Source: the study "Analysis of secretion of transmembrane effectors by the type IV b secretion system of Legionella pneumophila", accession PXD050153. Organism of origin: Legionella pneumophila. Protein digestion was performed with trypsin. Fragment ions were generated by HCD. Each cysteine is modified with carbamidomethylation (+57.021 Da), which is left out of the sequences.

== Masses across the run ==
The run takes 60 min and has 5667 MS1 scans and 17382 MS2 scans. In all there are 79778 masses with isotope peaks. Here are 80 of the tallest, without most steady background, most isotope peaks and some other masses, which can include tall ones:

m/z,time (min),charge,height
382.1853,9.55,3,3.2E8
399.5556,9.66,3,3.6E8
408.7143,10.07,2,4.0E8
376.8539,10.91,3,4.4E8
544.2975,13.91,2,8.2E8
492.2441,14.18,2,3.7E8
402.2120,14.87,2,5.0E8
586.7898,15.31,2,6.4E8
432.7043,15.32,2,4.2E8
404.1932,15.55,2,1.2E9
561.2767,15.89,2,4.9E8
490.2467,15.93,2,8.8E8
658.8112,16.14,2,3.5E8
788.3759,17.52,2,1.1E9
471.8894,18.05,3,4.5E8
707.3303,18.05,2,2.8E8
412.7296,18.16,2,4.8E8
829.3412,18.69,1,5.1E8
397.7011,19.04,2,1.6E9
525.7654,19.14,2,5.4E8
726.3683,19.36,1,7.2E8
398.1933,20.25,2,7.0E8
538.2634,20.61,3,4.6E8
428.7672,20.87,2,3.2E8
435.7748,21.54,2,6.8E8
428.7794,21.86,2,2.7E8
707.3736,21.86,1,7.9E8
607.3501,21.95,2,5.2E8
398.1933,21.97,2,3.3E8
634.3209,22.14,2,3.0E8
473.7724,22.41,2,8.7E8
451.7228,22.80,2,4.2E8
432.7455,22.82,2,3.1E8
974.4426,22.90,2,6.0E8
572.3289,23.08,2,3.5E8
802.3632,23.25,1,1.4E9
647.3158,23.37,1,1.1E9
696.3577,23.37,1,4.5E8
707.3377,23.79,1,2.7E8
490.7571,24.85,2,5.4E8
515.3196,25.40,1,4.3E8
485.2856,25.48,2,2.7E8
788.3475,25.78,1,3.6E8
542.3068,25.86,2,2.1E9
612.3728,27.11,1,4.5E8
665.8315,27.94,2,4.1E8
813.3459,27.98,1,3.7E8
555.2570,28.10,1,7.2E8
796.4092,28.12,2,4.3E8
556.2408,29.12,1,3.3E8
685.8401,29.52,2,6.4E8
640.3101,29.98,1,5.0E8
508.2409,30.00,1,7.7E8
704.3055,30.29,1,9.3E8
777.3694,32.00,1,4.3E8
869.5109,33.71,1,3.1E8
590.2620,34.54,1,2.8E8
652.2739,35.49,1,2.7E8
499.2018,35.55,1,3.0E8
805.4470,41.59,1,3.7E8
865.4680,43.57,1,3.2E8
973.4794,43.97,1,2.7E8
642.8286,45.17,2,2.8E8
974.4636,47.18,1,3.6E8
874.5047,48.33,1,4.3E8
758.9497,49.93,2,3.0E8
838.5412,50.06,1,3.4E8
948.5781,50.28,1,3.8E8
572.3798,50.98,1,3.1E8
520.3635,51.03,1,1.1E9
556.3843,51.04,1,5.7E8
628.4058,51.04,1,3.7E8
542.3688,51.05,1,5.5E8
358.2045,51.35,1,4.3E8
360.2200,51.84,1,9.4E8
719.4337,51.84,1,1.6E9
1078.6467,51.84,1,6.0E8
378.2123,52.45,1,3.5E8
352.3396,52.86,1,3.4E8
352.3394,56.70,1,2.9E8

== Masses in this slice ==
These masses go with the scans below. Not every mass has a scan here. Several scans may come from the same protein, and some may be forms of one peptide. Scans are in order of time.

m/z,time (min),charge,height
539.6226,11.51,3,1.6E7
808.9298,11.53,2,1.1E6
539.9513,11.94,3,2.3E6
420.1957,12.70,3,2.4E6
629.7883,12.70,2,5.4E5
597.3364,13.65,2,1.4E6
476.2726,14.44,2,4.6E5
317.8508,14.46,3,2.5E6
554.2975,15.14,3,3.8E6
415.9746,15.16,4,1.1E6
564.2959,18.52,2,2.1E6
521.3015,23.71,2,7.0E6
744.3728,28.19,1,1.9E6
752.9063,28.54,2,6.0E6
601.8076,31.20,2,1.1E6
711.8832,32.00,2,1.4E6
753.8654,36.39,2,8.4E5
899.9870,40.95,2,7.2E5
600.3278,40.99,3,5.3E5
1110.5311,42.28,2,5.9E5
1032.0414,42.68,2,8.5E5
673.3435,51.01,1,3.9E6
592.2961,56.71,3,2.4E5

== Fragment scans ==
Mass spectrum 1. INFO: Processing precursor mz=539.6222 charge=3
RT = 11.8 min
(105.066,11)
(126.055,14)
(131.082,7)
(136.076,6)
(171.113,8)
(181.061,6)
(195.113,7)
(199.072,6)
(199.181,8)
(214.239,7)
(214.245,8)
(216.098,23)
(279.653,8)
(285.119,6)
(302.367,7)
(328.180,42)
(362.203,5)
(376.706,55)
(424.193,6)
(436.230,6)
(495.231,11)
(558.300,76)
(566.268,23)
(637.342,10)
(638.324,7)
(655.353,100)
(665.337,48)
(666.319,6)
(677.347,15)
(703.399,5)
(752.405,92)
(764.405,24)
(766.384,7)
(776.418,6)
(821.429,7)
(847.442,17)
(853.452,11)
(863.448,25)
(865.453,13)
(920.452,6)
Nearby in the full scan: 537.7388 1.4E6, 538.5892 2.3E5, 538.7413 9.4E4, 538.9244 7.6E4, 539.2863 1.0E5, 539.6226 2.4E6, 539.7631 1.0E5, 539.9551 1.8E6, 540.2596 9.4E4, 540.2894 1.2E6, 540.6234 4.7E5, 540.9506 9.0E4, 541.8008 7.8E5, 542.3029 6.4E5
Assignment: TQGHAAVVTPPPSQAR
Confidence in the match: confident, 99%
From: Uncharacterized protein (C3928_04340, A0A2S6F1F1)
Interpreted peaks:
internal-AV	171.113
internal-PP	195.113
internal-SQ	216.098
y5++	279.653
y6++	328.180
y7++	376.706
b4	424.193
b5	495.231
y5	558.300
b6	566.268
y6-H2O	637.342
y6-NH3	638.324
y6	655.353
b7	665.337
b14-H2O++	677.347
y7	752.405
b8	764.405
b9-H2O	847.442
y8	853.452
b9	865.453

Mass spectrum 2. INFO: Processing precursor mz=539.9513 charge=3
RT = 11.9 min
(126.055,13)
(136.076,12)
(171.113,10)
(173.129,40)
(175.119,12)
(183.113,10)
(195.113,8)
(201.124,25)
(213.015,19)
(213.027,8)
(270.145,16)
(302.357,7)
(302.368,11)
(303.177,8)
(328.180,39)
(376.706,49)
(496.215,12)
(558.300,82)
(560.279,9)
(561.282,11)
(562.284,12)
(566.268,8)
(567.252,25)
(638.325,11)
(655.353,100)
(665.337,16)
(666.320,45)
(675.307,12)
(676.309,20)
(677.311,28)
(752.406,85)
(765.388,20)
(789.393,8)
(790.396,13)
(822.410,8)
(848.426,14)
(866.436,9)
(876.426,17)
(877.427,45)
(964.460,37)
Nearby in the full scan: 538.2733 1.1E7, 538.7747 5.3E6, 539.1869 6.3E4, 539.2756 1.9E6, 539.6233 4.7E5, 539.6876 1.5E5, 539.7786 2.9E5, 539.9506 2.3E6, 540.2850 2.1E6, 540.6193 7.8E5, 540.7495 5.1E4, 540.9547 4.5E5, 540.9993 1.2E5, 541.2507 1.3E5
Relative to scan 1, the neutral mass is about 0.99 Da heavier. The peaks in common include that scan's y5, y6, y6++, y7 and y7++. Shifted by that mass: that scan's b5 to 496.215, b6 to 567.252, b7 to 666.320, b8 to 765.388, b9 to 866.436.
Assignment: TQ[Deamidated]GHAAVVTPPPSQAR
Confidence in the match: fairly confident, 95%
From: Uncharacterized protein (C3928_04340, A0A2S6F1F1)
Interpreted peaks:
internal-AV	171.113
internal-VT-CO	173.129
y1	175.119
internal-VT-H2O	183.113
internal-PP	195.113
internal-VT	201.124
y6++	328.180
y7++	376.706
b5	496.215
y5	558.300
b6	567.252
y6-NH3	638.325
y6	655.353
b7	666.320
y7	752.406
b8	765.388
b9-H2O	848.426
b9	866.436

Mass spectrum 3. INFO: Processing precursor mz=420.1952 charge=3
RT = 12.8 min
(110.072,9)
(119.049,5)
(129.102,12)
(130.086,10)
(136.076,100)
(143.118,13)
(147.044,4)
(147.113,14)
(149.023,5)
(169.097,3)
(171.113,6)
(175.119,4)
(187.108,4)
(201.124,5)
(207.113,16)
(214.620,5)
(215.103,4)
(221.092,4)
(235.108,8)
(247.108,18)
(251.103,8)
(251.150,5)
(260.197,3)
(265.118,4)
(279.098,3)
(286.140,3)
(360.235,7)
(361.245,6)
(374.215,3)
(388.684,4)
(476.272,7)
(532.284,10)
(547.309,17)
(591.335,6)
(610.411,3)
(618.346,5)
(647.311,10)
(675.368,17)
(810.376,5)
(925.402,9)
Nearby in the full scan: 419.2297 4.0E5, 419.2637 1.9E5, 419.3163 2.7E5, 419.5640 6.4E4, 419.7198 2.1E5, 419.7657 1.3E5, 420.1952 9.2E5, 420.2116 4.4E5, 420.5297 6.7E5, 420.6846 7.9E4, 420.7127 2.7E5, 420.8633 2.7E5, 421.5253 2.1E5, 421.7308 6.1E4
Assignment: YAVDYDGDGRK
Confidence in the match: confident, 99%
From: Lytic murein transglycosylase (JBK99_16355, A0AAN5TCH5)
Interpreted peaks:
y1-H2O	129.102
y1-NH3	130.086
imm(Y)	136.076
internal-AV-CO	143.118
y1	147.113
internal-AV	171.113
internal-VD-CO	187.108
a2	207.113
internal-VD	215.103
b2	235.108
internal-DY-CO	251.103
internal-DY	279.098
internal-AVD	286.140
y3	360.235
y5	532.284
y6	647.311
y7	810.376
y8	925.402

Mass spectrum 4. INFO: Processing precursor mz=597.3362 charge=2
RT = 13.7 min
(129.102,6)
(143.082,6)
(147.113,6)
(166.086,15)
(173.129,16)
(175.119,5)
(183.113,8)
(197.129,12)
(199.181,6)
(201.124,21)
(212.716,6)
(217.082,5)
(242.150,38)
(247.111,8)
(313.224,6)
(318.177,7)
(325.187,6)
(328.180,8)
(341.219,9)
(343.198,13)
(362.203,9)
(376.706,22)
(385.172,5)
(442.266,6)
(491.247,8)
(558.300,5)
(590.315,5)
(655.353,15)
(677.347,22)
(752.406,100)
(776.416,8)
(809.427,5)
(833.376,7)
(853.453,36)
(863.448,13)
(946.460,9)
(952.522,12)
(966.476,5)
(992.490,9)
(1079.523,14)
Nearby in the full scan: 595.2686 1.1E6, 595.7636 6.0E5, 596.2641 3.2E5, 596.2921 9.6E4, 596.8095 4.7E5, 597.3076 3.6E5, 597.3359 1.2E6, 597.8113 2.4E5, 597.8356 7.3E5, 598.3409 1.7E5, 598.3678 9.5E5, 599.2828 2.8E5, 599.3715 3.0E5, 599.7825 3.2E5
Compared with scan 1, this peptide measures about 423.19 Da lighter. Shared peaks include that scan's y5, y6, y6++, y7, y7++ and y8. Moved by the same mass: scan 1's b6 to 143.082 (b2 here), b7 to 242.150 (b3 here), b8 to 341.219 (b4 here), b9 to 442.266 (b5 here).
Assignment: AAVVTPPPSQAR
Confidence in the match: confident, 99%
From: Uncharacterized protein (C3928_04340, A0A2S6F1F1)
Interpreted peaks:
b2	143.082
internal-VT-CO	173.129
y1	175.119
internal-VT-H2O	183.113
internal-VT	201.124
b3	242.150
a4	313.224
y6++	328.180
b4	341.219
y7++	376.706
b5	442.266
y5	558.300
y6	655.353
y7	752.406
y8	853.453
y9	952.522

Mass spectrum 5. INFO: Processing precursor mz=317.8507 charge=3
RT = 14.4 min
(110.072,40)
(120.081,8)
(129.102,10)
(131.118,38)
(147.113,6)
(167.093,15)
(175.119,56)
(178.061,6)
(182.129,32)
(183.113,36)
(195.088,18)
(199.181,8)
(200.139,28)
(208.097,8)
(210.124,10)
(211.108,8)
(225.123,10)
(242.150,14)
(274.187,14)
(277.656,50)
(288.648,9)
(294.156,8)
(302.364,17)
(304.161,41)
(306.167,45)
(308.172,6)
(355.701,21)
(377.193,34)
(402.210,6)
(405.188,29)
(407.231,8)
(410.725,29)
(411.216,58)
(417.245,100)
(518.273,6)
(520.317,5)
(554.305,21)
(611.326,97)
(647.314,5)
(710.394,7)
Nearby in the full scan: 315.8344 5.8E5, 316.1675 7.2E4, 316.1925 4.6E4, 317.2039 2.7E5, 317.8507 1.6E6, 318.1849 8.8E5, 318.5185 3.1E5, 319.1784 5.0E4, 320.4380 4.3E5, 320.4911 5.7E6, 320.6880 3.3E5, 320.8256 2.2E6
Assignment: LQVGHLER
Confidence in the match: confident, 99%
From: Gfo/Idh/MocA family oxidoreductase (JBJ86_01805, A0AAN5PED4)
Interpreted peaks:
imm(H)	110.072
internal-GH-CO	167.093
y1	175.119
internal-GH	195.088
b2-NH3	225.123
b2	242.150
y4++	277.656
internal-VGH	294.156
y2	304.161
y5++	306.167
internal-GHL	308.172
y6++	355.701
y7-H2O++	410.725
y7-NH3++	411.216
y3	417.245
b5-NH3	518.273
y4	554.305
y5	611.326
y6	710.394

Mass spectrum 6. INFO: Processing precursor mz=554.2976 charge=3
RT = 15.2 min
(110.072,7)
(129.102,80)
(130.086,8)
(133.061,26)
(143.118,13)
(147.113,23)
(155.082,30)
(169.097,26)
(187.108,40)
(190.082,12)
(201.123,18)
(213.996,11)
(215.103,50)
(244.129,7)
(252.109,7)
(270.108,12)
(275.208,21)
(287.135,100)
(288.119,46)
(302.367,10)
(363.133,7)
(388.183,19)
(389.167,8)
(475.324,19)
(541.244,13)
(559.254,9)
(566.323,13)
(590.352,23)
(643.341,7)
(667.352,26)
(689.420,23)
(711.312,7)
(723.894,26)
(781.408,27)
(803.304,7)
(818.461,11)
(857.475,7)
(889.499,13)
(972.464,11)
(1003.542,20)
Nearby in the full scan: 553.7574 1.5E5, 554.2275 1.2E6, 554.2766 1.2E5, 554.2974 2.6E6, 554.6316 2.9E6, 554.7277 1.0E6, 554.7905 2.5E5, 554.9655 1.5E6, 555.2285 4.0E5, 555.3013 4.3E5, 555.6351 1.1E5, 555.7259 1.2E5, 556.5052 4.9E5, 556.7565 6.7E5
Assignment: VDISDKNAEVDSIKK
Confidence in the match: confident, 99%
From: Thiol:disulfide interchange protein DsbD (dsbD_2, A0A378K5L8)
Interpreted peaks:
y1-H2O	129.102
y1-NH3	130.086
y1	147.113
a2	187.108
internal-IS	201.123
b2	215.103
internal-DK	244.129
y2	275.208
y4	475.324
y10++	566.323
y5	590.352
y12++	667.352
y6	689.420
y13++	723.894
y14++	781.408
y7	818.461
y8	889.499
b9	972.464
y9	1003.542

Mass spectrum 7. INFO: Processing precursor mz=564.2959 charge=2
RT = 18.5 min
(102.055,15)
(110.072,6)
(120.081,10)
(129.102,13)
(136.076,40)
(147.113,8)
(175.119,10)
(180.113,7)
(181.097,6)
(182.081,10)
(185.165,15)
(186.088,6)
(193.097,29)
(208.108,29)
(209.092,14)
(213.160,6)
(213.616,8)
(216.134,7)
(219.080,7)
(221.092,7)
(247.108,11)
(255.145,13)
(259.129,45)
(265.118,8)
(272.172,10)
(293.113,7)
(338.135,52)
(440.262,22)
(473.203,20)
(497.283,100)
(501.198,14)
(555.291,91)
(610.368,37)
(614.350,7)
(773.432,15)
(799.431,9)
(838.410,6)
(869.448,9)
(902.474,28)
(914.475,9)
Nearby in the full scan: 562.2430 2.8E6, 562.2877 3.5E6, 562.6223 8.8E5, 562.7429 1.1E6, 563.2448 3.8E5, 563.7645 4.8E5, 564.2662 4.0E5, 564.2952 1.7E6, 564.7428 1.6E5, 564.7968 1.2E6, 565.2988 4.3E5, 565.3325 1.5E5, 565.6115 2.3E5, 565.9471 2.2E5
Assignment: QPEYLGPAPR
Confidence in the match: confident, 99%
From: Uncharacterized protein (C3928_04340, A0A2S6F1F1)
Interpreted peaks:
imm(E)	102.055
imm(Y)	136.076
y1	175.119
b2-H2O	208.108
b2-NH3	209.092
y2-NH3	255.145
internal-EY-CO	265.118
y2	272.172
internal-EY	293.113
b3-NH3	338.135
y4	440.262
y5	497.283
b4-NH3	501.198
parent-H2O++	555.291
y6	610.368
y7	773.432
b8-H2O	838.410
y8	902.474

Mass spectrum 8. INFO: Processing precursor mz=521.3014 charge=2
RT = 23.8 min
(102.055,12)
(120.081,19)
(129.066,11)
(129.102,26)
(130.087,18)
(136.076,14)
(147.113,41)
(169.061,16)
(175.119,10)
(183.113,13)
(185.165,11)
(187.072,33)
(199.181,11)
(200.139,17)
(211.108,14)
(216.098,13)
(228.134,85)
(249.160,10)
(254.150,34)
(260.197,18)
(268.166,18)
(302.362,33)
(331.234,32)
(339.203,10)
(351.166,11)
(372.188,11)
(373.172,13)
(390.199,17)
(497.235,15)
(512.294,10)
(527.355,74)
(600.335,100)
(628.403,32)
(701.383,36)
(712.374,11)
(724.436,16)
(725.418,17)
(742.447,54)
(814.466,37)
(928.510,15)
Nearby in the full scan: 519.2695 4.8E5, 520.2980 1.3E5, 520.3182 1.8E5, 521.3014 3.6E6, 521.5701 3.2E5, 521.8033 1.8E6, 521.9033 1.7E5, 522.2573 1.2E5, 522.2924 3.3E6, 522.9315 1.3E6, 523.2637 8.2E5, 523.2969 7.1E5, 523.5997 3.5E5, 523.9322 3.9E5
Assignment: INLTPIQDK
Confidence in the match: confident, 99%
From: Dihydrofolate synthase/folylpolyglutamate synthase (C3928_06720, A0A2S6EZ64)
Interpreted peaks:
y1-H2O	129.102
y1-NH3	130.087
y1	147.113
a2	200.139
b2-NH3	211.108
b2	228.134
internal-PIQ	339.203
y3-H2O	372.188
y3-NH3	373.172
y3	390.199
parent-H2O++	512.294
y5	600.335
y6	701.383
y7	814.466
y8	928.510

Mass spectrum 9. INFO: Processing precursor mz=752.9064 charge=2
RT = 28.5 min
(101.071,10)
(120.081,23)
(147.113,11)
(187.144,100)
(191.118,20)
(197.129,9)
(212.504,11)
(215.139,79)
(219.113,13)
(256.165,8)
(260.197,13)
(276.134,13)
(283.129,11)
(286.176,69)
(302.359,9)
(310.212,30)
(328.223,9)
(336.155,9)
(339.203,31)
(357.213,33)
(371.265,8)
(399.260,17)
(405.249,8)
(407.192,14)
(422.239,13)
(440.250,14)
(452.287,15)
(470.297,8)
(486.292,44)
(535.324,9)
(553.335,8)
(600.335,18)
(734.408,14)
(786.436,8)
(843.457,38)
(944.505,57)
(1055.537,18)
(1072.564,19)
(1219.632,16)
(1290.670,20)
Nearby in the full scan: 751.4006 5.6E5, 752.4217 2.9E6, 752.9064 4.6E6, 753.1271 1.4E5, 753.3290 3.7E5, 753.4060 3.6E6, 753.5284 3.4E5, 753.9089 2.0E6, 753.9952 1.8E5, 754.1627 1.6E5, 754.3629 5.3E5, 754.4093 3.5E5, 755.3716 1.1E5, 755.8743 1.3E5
Assignment: TIAFQTGSVNPEIK
Confidence in the match: confident, 99%
From: DUF502 domain-containing protein (C3928_07430, A0A2S6EZH2)
Interpreted peaks:
imm(Q)	101.071
imm(F)	120.081
y1	147.113
a2	187.144
internal-AF-CO	191.118
b2-H2O	197.129
b2	215.139
internal-AF	219.113
y2	260.197
internal-FQ	276.134
b3	286.176
y4	486.292
y5	600.335
y7	786.436
y8	843.457
y9	944.505
y10-NH3	1055.537
y10	1072.564
y11	1219.632
y12	1290.670

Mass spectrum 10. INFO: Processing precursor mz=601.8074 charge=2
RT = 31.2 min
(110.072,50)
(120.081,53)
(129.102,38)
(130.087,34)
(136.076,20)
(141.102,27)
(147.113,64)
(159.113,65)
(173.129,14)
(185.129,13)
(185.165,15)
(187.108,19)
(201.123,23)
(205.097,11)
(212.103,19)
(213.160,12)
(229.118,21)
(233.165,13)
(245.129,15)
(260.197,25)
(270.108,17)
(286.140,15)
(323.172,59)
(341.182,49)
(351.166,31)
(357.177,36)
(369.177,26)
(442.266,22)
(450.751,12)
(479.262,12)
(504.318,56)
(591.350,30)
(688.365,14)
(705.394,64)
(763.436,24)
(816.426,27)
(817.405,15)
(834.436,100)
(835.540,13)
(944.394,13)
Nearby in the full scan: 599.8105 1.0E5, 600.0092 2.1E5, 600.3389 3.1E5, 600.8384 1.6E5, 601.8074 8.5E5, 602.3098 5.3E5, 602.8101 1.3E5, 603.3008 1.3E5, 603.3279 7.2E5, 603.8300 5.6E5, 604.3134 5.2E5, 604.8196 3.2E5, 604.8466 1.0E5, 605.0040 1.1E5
Assignment: [Gln->pyro-Glu]-QASVENSPFIK
Confidence in the match: confident, 99%
From: Thiol:disulfide interchange protein DsbD (dsbD_2, A0A378K5L8)
Interpreted peaks:
imm(F)	120.081
y1-H2O	129.102
y1-NH3	130.087
y1	147.113
internal-SV-CO	159.113
internal-SV	187.108
internal-VE-CO	201.123
internal-VE	229.118
internal-PF	245.129
y2	260.197
b3	270.108
a4	341.182
b4-H2O	351.166
b4	369.177
y4	504.318
y5	591.350
y6-NH3	688.365
y6	705.394
y7-H2O	816.426
y7-NH3	817.405
y7	834.436

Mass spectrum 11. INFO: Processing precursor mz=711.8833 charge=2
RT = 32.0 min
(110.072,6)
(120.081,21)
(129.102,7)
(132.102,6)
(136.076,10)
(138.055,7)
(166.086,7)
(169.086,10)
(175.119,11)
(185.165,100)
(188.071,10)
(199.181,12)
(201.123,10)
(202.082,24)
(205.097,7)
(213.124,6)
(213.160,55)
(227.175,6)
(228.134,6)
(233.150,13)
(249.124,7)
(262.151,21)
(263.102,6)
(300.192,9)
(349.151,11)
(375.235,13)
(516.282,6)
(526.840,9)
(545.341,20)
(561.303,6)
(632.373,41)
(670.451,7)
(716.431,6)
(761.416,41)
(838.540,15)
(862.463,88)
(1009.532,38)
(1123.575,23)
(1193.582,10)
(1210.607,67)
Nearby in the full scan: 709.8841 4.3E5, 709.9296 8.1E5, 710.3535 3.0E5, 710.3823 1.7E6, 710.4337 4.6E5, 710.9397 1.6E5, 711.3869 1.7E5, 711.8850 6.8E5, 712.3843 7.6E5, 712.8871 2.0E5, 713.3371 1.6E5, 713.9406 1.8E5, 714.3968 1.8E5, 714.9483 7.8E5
Assignment: VLSNFTESGLISR
Confidence in the match: confident, 99%
From: Uncharacterized protein (C3928_04585, A0A2S6F1K3)
Interpreted peaks:
imm(F)	120.081
y1	175.119
a2	185.165
internal-LI-CO	199.181
internal-LS	201.123
internal-SN	202.082
b2	213.160
internal-LI	227.175
internal-FT	249.124
y2	262.151
b3	300.192
internal-SNF	349.151
y3	375.235
y5	545.341
b5	561.303
y6	632.373
y7	761.416
y8	862.463
y9	1009.532
y10	1123.575
y11-NH3	1193.582
y11	1210.607

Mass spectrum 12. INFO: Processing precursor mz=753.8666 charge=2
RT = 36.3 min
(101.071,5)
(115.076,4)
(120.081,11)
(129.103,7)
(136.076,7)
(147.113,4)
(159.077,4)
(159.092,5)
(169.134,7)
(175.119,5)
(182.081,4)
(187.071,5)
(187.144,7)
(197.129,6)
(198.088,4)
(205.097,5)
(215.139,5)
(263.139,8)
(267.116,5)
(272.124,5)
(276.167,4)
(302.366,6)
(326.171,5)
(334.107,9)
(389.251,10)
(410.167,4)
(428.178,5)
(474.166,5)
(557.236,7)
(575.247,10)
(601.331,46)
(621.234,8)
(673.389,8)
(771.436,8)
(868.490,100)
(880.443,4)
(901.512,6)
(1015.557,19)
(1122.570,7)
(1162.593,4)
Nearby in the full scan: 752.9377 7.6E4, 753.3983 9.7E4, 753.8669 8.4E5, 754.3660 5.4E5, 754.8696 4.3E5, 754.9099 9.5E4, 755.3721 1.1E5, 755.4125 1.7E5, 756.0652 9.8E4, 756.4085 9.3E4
Assignment: GTGEM[Oxidation]FPGIPDITR
Confidence in the match: confident, 99%
From: Gfo/Idh/MocA family oxidoreductase (JBJ86_01805, A0AAN5PED4)
Interpreted peaks:
imm(F)	120.081
b2	159.077
y1	175.119
internal-GE	187.071
internal-IT-CO	187.144
internal-IT-H2O	197.129
b3-H2O	198.088
internal-IT	215.139
y2	276.167
internal-IPD	326.171
internal-GEM[Oxidation]	334.107
y3	389.251
b5-CH4SO	428.178
b5-H2O	474.166
b6-CH4SO	575.247
y5	601.331
b6-H2O	621.234
y7	771.436
y8	868.490
y9	1015.557
y10	1162.593

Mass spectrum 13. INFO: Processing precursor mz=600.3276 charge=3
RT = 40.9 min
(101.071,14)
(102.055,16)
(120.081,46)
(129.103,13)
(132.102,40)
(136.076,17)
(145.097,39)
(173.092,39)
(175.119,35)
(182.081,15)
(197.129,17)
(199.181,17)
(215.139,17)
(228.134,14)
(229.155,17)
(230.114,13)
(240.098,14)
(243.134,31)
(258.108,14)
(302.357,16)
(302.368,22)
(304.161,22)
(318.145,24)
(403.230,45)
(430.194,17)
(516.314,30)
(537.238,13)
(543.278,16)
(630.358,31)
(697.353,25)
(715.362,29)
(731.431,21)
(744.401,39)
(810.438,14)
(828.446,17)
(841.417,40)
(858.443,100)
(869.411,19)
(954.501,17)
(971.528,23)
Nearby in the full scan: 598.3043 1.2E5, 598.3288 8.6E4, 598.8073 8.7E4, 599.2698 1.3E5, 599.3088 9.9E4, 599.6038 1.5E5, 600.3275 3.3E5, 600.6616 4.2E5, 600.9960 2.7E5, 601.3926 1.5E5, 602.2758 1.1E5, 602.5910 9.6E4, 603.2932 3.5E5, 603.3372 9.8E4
Assignment: TAEQITALINNNLVER
Confidence in the match: confident, 99%
From: Gfo/Idh/MocA family oxidoreductase (JBJ86_01805, A0AAN5PED4)
Interpreted peaks:
imm(Q)	101.071
imm(E)	102.055
a2	145.097
b2	173.092
y1	175.119
internal-IT-H2O	197.129
internal-IT	215.139
internal-IN	228.134
internal-EQ-CO	230.114
internal-EQ-H2O	240.098
internal-EQ	258.108
y2	304.161
y3	403.230
b4	430.194
y4	516.314
b5	543.278
y5	630.358
b7-H2O	697.353
b7	715.362
y6	744.401
b8-H2O	810.438
b8	828.446
y7-NH3	841.417
y7	858.443
y8-NH3	954.501
y8	971.528

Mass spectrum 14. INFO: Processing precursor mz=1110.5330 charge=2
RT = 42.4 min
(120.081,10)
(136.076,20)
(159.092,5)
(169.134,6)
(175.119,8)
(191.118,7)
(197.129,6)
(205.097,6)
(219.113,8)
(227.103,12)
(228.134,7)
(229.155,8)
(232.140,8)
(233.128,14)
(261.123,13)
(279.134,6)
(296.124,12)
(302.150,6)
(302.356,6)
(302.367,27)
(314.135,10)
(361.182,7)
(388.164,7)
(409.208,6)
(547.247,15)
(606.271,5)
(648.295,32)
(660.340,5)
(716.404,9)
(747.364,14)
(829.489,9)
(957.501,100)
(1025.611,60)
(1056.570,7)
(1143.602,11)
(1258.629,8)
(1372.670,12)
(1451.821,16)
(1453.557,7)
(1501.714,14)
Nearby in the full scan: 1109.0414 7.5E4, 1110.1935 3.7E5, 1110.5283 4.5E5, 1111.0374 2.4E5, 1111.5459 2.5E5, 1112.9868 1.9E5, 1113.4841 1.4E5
Assignment: AFLNCIENDSVPLVTGEEGR
Confidence in the match: confident, 99%
From: Gfo/Idh/MocA family oxidoreductase (JBJ86_01805, A0AAN5PED4)
Interpreted peaks:
imm(F)	120.081
internal-VP-CO	169.134
y1	175.119
a2	191.118
internal-VP	197.129
b2	219.113
internal-LN	228.134
y2	232.140
y3	361.182
internal-LNC	388.164
y5	547.247
b5	606.271
y6	648.295
y7	747.364
y9	957.501
y10	1056.570
y11	1143.602
y12	1258.629
y13	1372.670
y14	1501.714

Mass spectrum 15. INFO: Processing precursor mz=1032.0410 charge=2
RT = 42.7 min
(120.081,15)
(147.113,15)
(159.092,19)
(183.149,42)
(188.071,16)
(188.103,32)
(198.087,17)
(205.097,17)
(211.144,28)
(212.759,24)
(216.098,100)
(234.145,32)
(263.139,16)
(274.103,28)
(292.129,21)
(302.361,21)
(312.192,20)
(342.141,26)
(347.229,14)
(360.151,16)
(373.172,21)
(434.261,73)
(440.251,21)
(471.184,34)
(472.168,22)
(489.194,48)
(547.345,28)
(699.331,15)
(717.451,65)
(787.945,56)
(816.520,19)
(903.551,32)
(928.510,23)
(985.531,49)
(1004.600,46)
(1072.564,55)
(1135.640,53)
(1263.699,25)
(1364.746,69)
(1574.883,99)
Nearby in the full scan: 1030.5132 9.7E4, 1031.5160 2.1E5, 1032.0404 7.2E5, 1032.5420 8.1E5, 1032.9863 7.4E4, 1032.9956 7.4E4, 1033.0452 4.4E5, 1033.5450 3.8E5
Assignment: NTSGEPITQMTSVGLISLSK
Confidence in the match: confident, 99%
From: Thiol:disulfide interchange protein DsbD (dsbD_2, A0A378K5L8)
Interpreted peaks:
y1	147.113
internal-PI-CO	183.149
a2	188.103
b2-H2O	198.087
internal-PI	211.144
b2	216.098
y2	234.145
internal-SGE	274.103
internal-PIT	312.192
b4-H2O	342.141
y3	347.229
b4	360.151
y4	434.261
internal-PITQ	440.251
b5-H2O	471.184
b5-NH3	472.168
b5	489.194
y5	547.345
b7	699.331
y7	717.451
y15++	787.945
y8	816.520
y9	903.551
y10	1004.600
y11	1135.640
y12	1263.699
y13	1364.746
y15	1574.883

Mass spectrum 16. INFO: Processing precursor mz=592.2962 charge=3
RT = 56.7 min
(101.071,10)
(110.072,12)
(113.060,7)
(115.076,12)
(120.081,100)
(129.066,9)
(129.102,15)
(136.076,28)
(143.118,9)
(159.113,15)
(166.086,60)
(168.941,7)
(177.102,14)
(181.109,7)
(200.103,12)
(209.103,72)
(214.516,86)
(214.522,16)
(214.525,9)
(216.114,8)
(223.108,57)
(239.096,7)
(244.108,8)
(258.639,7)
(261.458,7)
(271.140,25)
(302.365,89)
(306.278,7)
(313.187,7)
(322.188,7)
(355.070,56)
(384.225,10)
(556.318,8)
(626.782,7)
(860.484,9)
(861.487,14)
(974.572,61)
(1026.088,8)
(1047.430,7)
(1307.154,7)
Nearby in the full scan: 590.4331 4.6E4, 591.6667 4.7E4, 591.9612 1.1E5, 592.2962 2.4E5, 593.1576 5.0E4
Assignment: no confident match

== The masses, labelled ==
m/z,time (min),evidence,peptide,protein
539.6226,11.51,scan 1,TQGHAAVVTPPPSQAR,Uncharacterized protein (A0A2S6F1F1)
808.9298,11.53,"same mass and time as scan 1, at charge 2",TQGHAAVVTPPPSQAR,Uncharacterized protein (A0A2S6F1F1)
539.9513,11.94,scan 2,TQ[Deamidated]GHAAVVTPPPSQAR,Uncharacterized protein (A0A2S6F1F1)
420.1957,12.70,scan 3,YAVDYDGDGRK,Lytic murein transglycosylase (A0AAN5TCH5)
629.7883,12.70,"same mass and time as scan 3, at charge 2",YAVDYDGDGRK,Lytic murein transglycosylase (A0AAN5TCH5)
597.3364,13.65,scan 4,AAVVTPPPSQAR,Uncharacterized protein (A0A2S6F1F1)
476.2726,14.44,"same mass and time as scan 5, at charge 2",LQVGHLER,Gfo/Idh/MocA family oxidoreductase (A0AAN5PED4)
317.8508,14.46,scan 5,LQVGHLER,Gfo/Idh/MocA family oxidoreductase (A0AAN5PED4)
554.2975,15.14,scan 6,VDISDKNAEVDSIKK,Thiol:disulfide interchange protein DsbD (A0A378K5L8)
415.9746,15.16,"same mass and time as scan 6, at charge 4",VDISDKNAEVDSIKK,Thiol:disulfide interchange protein DsbD (A0A378K5L8)
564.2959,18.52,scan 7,QPEYLGPAPR,Uncharacterized protein (A0A2S6F1F1)
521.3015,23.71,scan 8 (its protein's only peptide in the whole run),INLTPIQDK,Dihydrofolate synthase/folylpolyglutamate synthase (A0A2S6EZ64) (rests on one peptide)
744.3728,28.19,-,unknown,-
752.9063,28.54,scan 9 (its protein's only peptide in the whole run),TIAFQTGSVNPEIK,DUF502 domain-containing protein (A0A2S6EZH2) (rests on one peptide)
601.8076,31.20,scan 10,[Gln->pyro-Glu]-QASVENSPFIK,Thiol:disulfide interchange protein DsbD (A0A378K5L8)
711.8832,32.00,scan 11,VLSNFTESGLISR,Uncharacterized protein (A0A2S6F1K3)
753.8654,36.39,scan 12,GTGEM[Oxidation]FPGIPDITR,Gfo/Idh/MocA family oxidoreductase (A0AAN5PED4)
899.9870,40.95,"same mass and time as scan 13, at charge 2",TAEQITALINNNLVER,Gfo/Idh/MocA family oxidoreductase (A0AAN5PED4)
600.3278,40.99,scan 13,TAEQITALINNNLVER,Gfo/Idh/MocA family oxidoreductase (A0AAN5PED4)
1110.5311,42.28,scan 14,AFLNCIENDSVPLVTGEEGR,Gfo/Idh/MocA family oxidoreductase (A0AAN5PED4)
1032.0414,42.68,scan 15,NTSGEPITQMTSVGLISLSK,Thiol:disulfide interchange protein DsbD (A0A378K5L8)
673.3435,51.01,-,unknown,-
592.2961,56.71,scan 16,unknown,-

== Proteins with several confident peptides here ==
- Scans 1, 2, 4 and 7: 3 peptides of Uncharacterized protein (C3928_04340, A0A2S6F1F1). These scans cover residues 26-35 and 76-91 of its 145 residues.
- Scans 5, 12, 13 and 14: 4 peptides of Gfo/Idh/MocA family oxidoreductase (JBJ86_01805, A0AAN5PED4). These scans cover residues 116-123, 247-260, 277-296 and 301-316 of its 320 residues.
- Scans 6, 10 and 15: 3 peptides of Thiol:disulfide interchange protein DsbD (dsbD_2, A0A378K5L8). These scans cover residues 322-332, 390-404 and 418-437 of its 449 residues.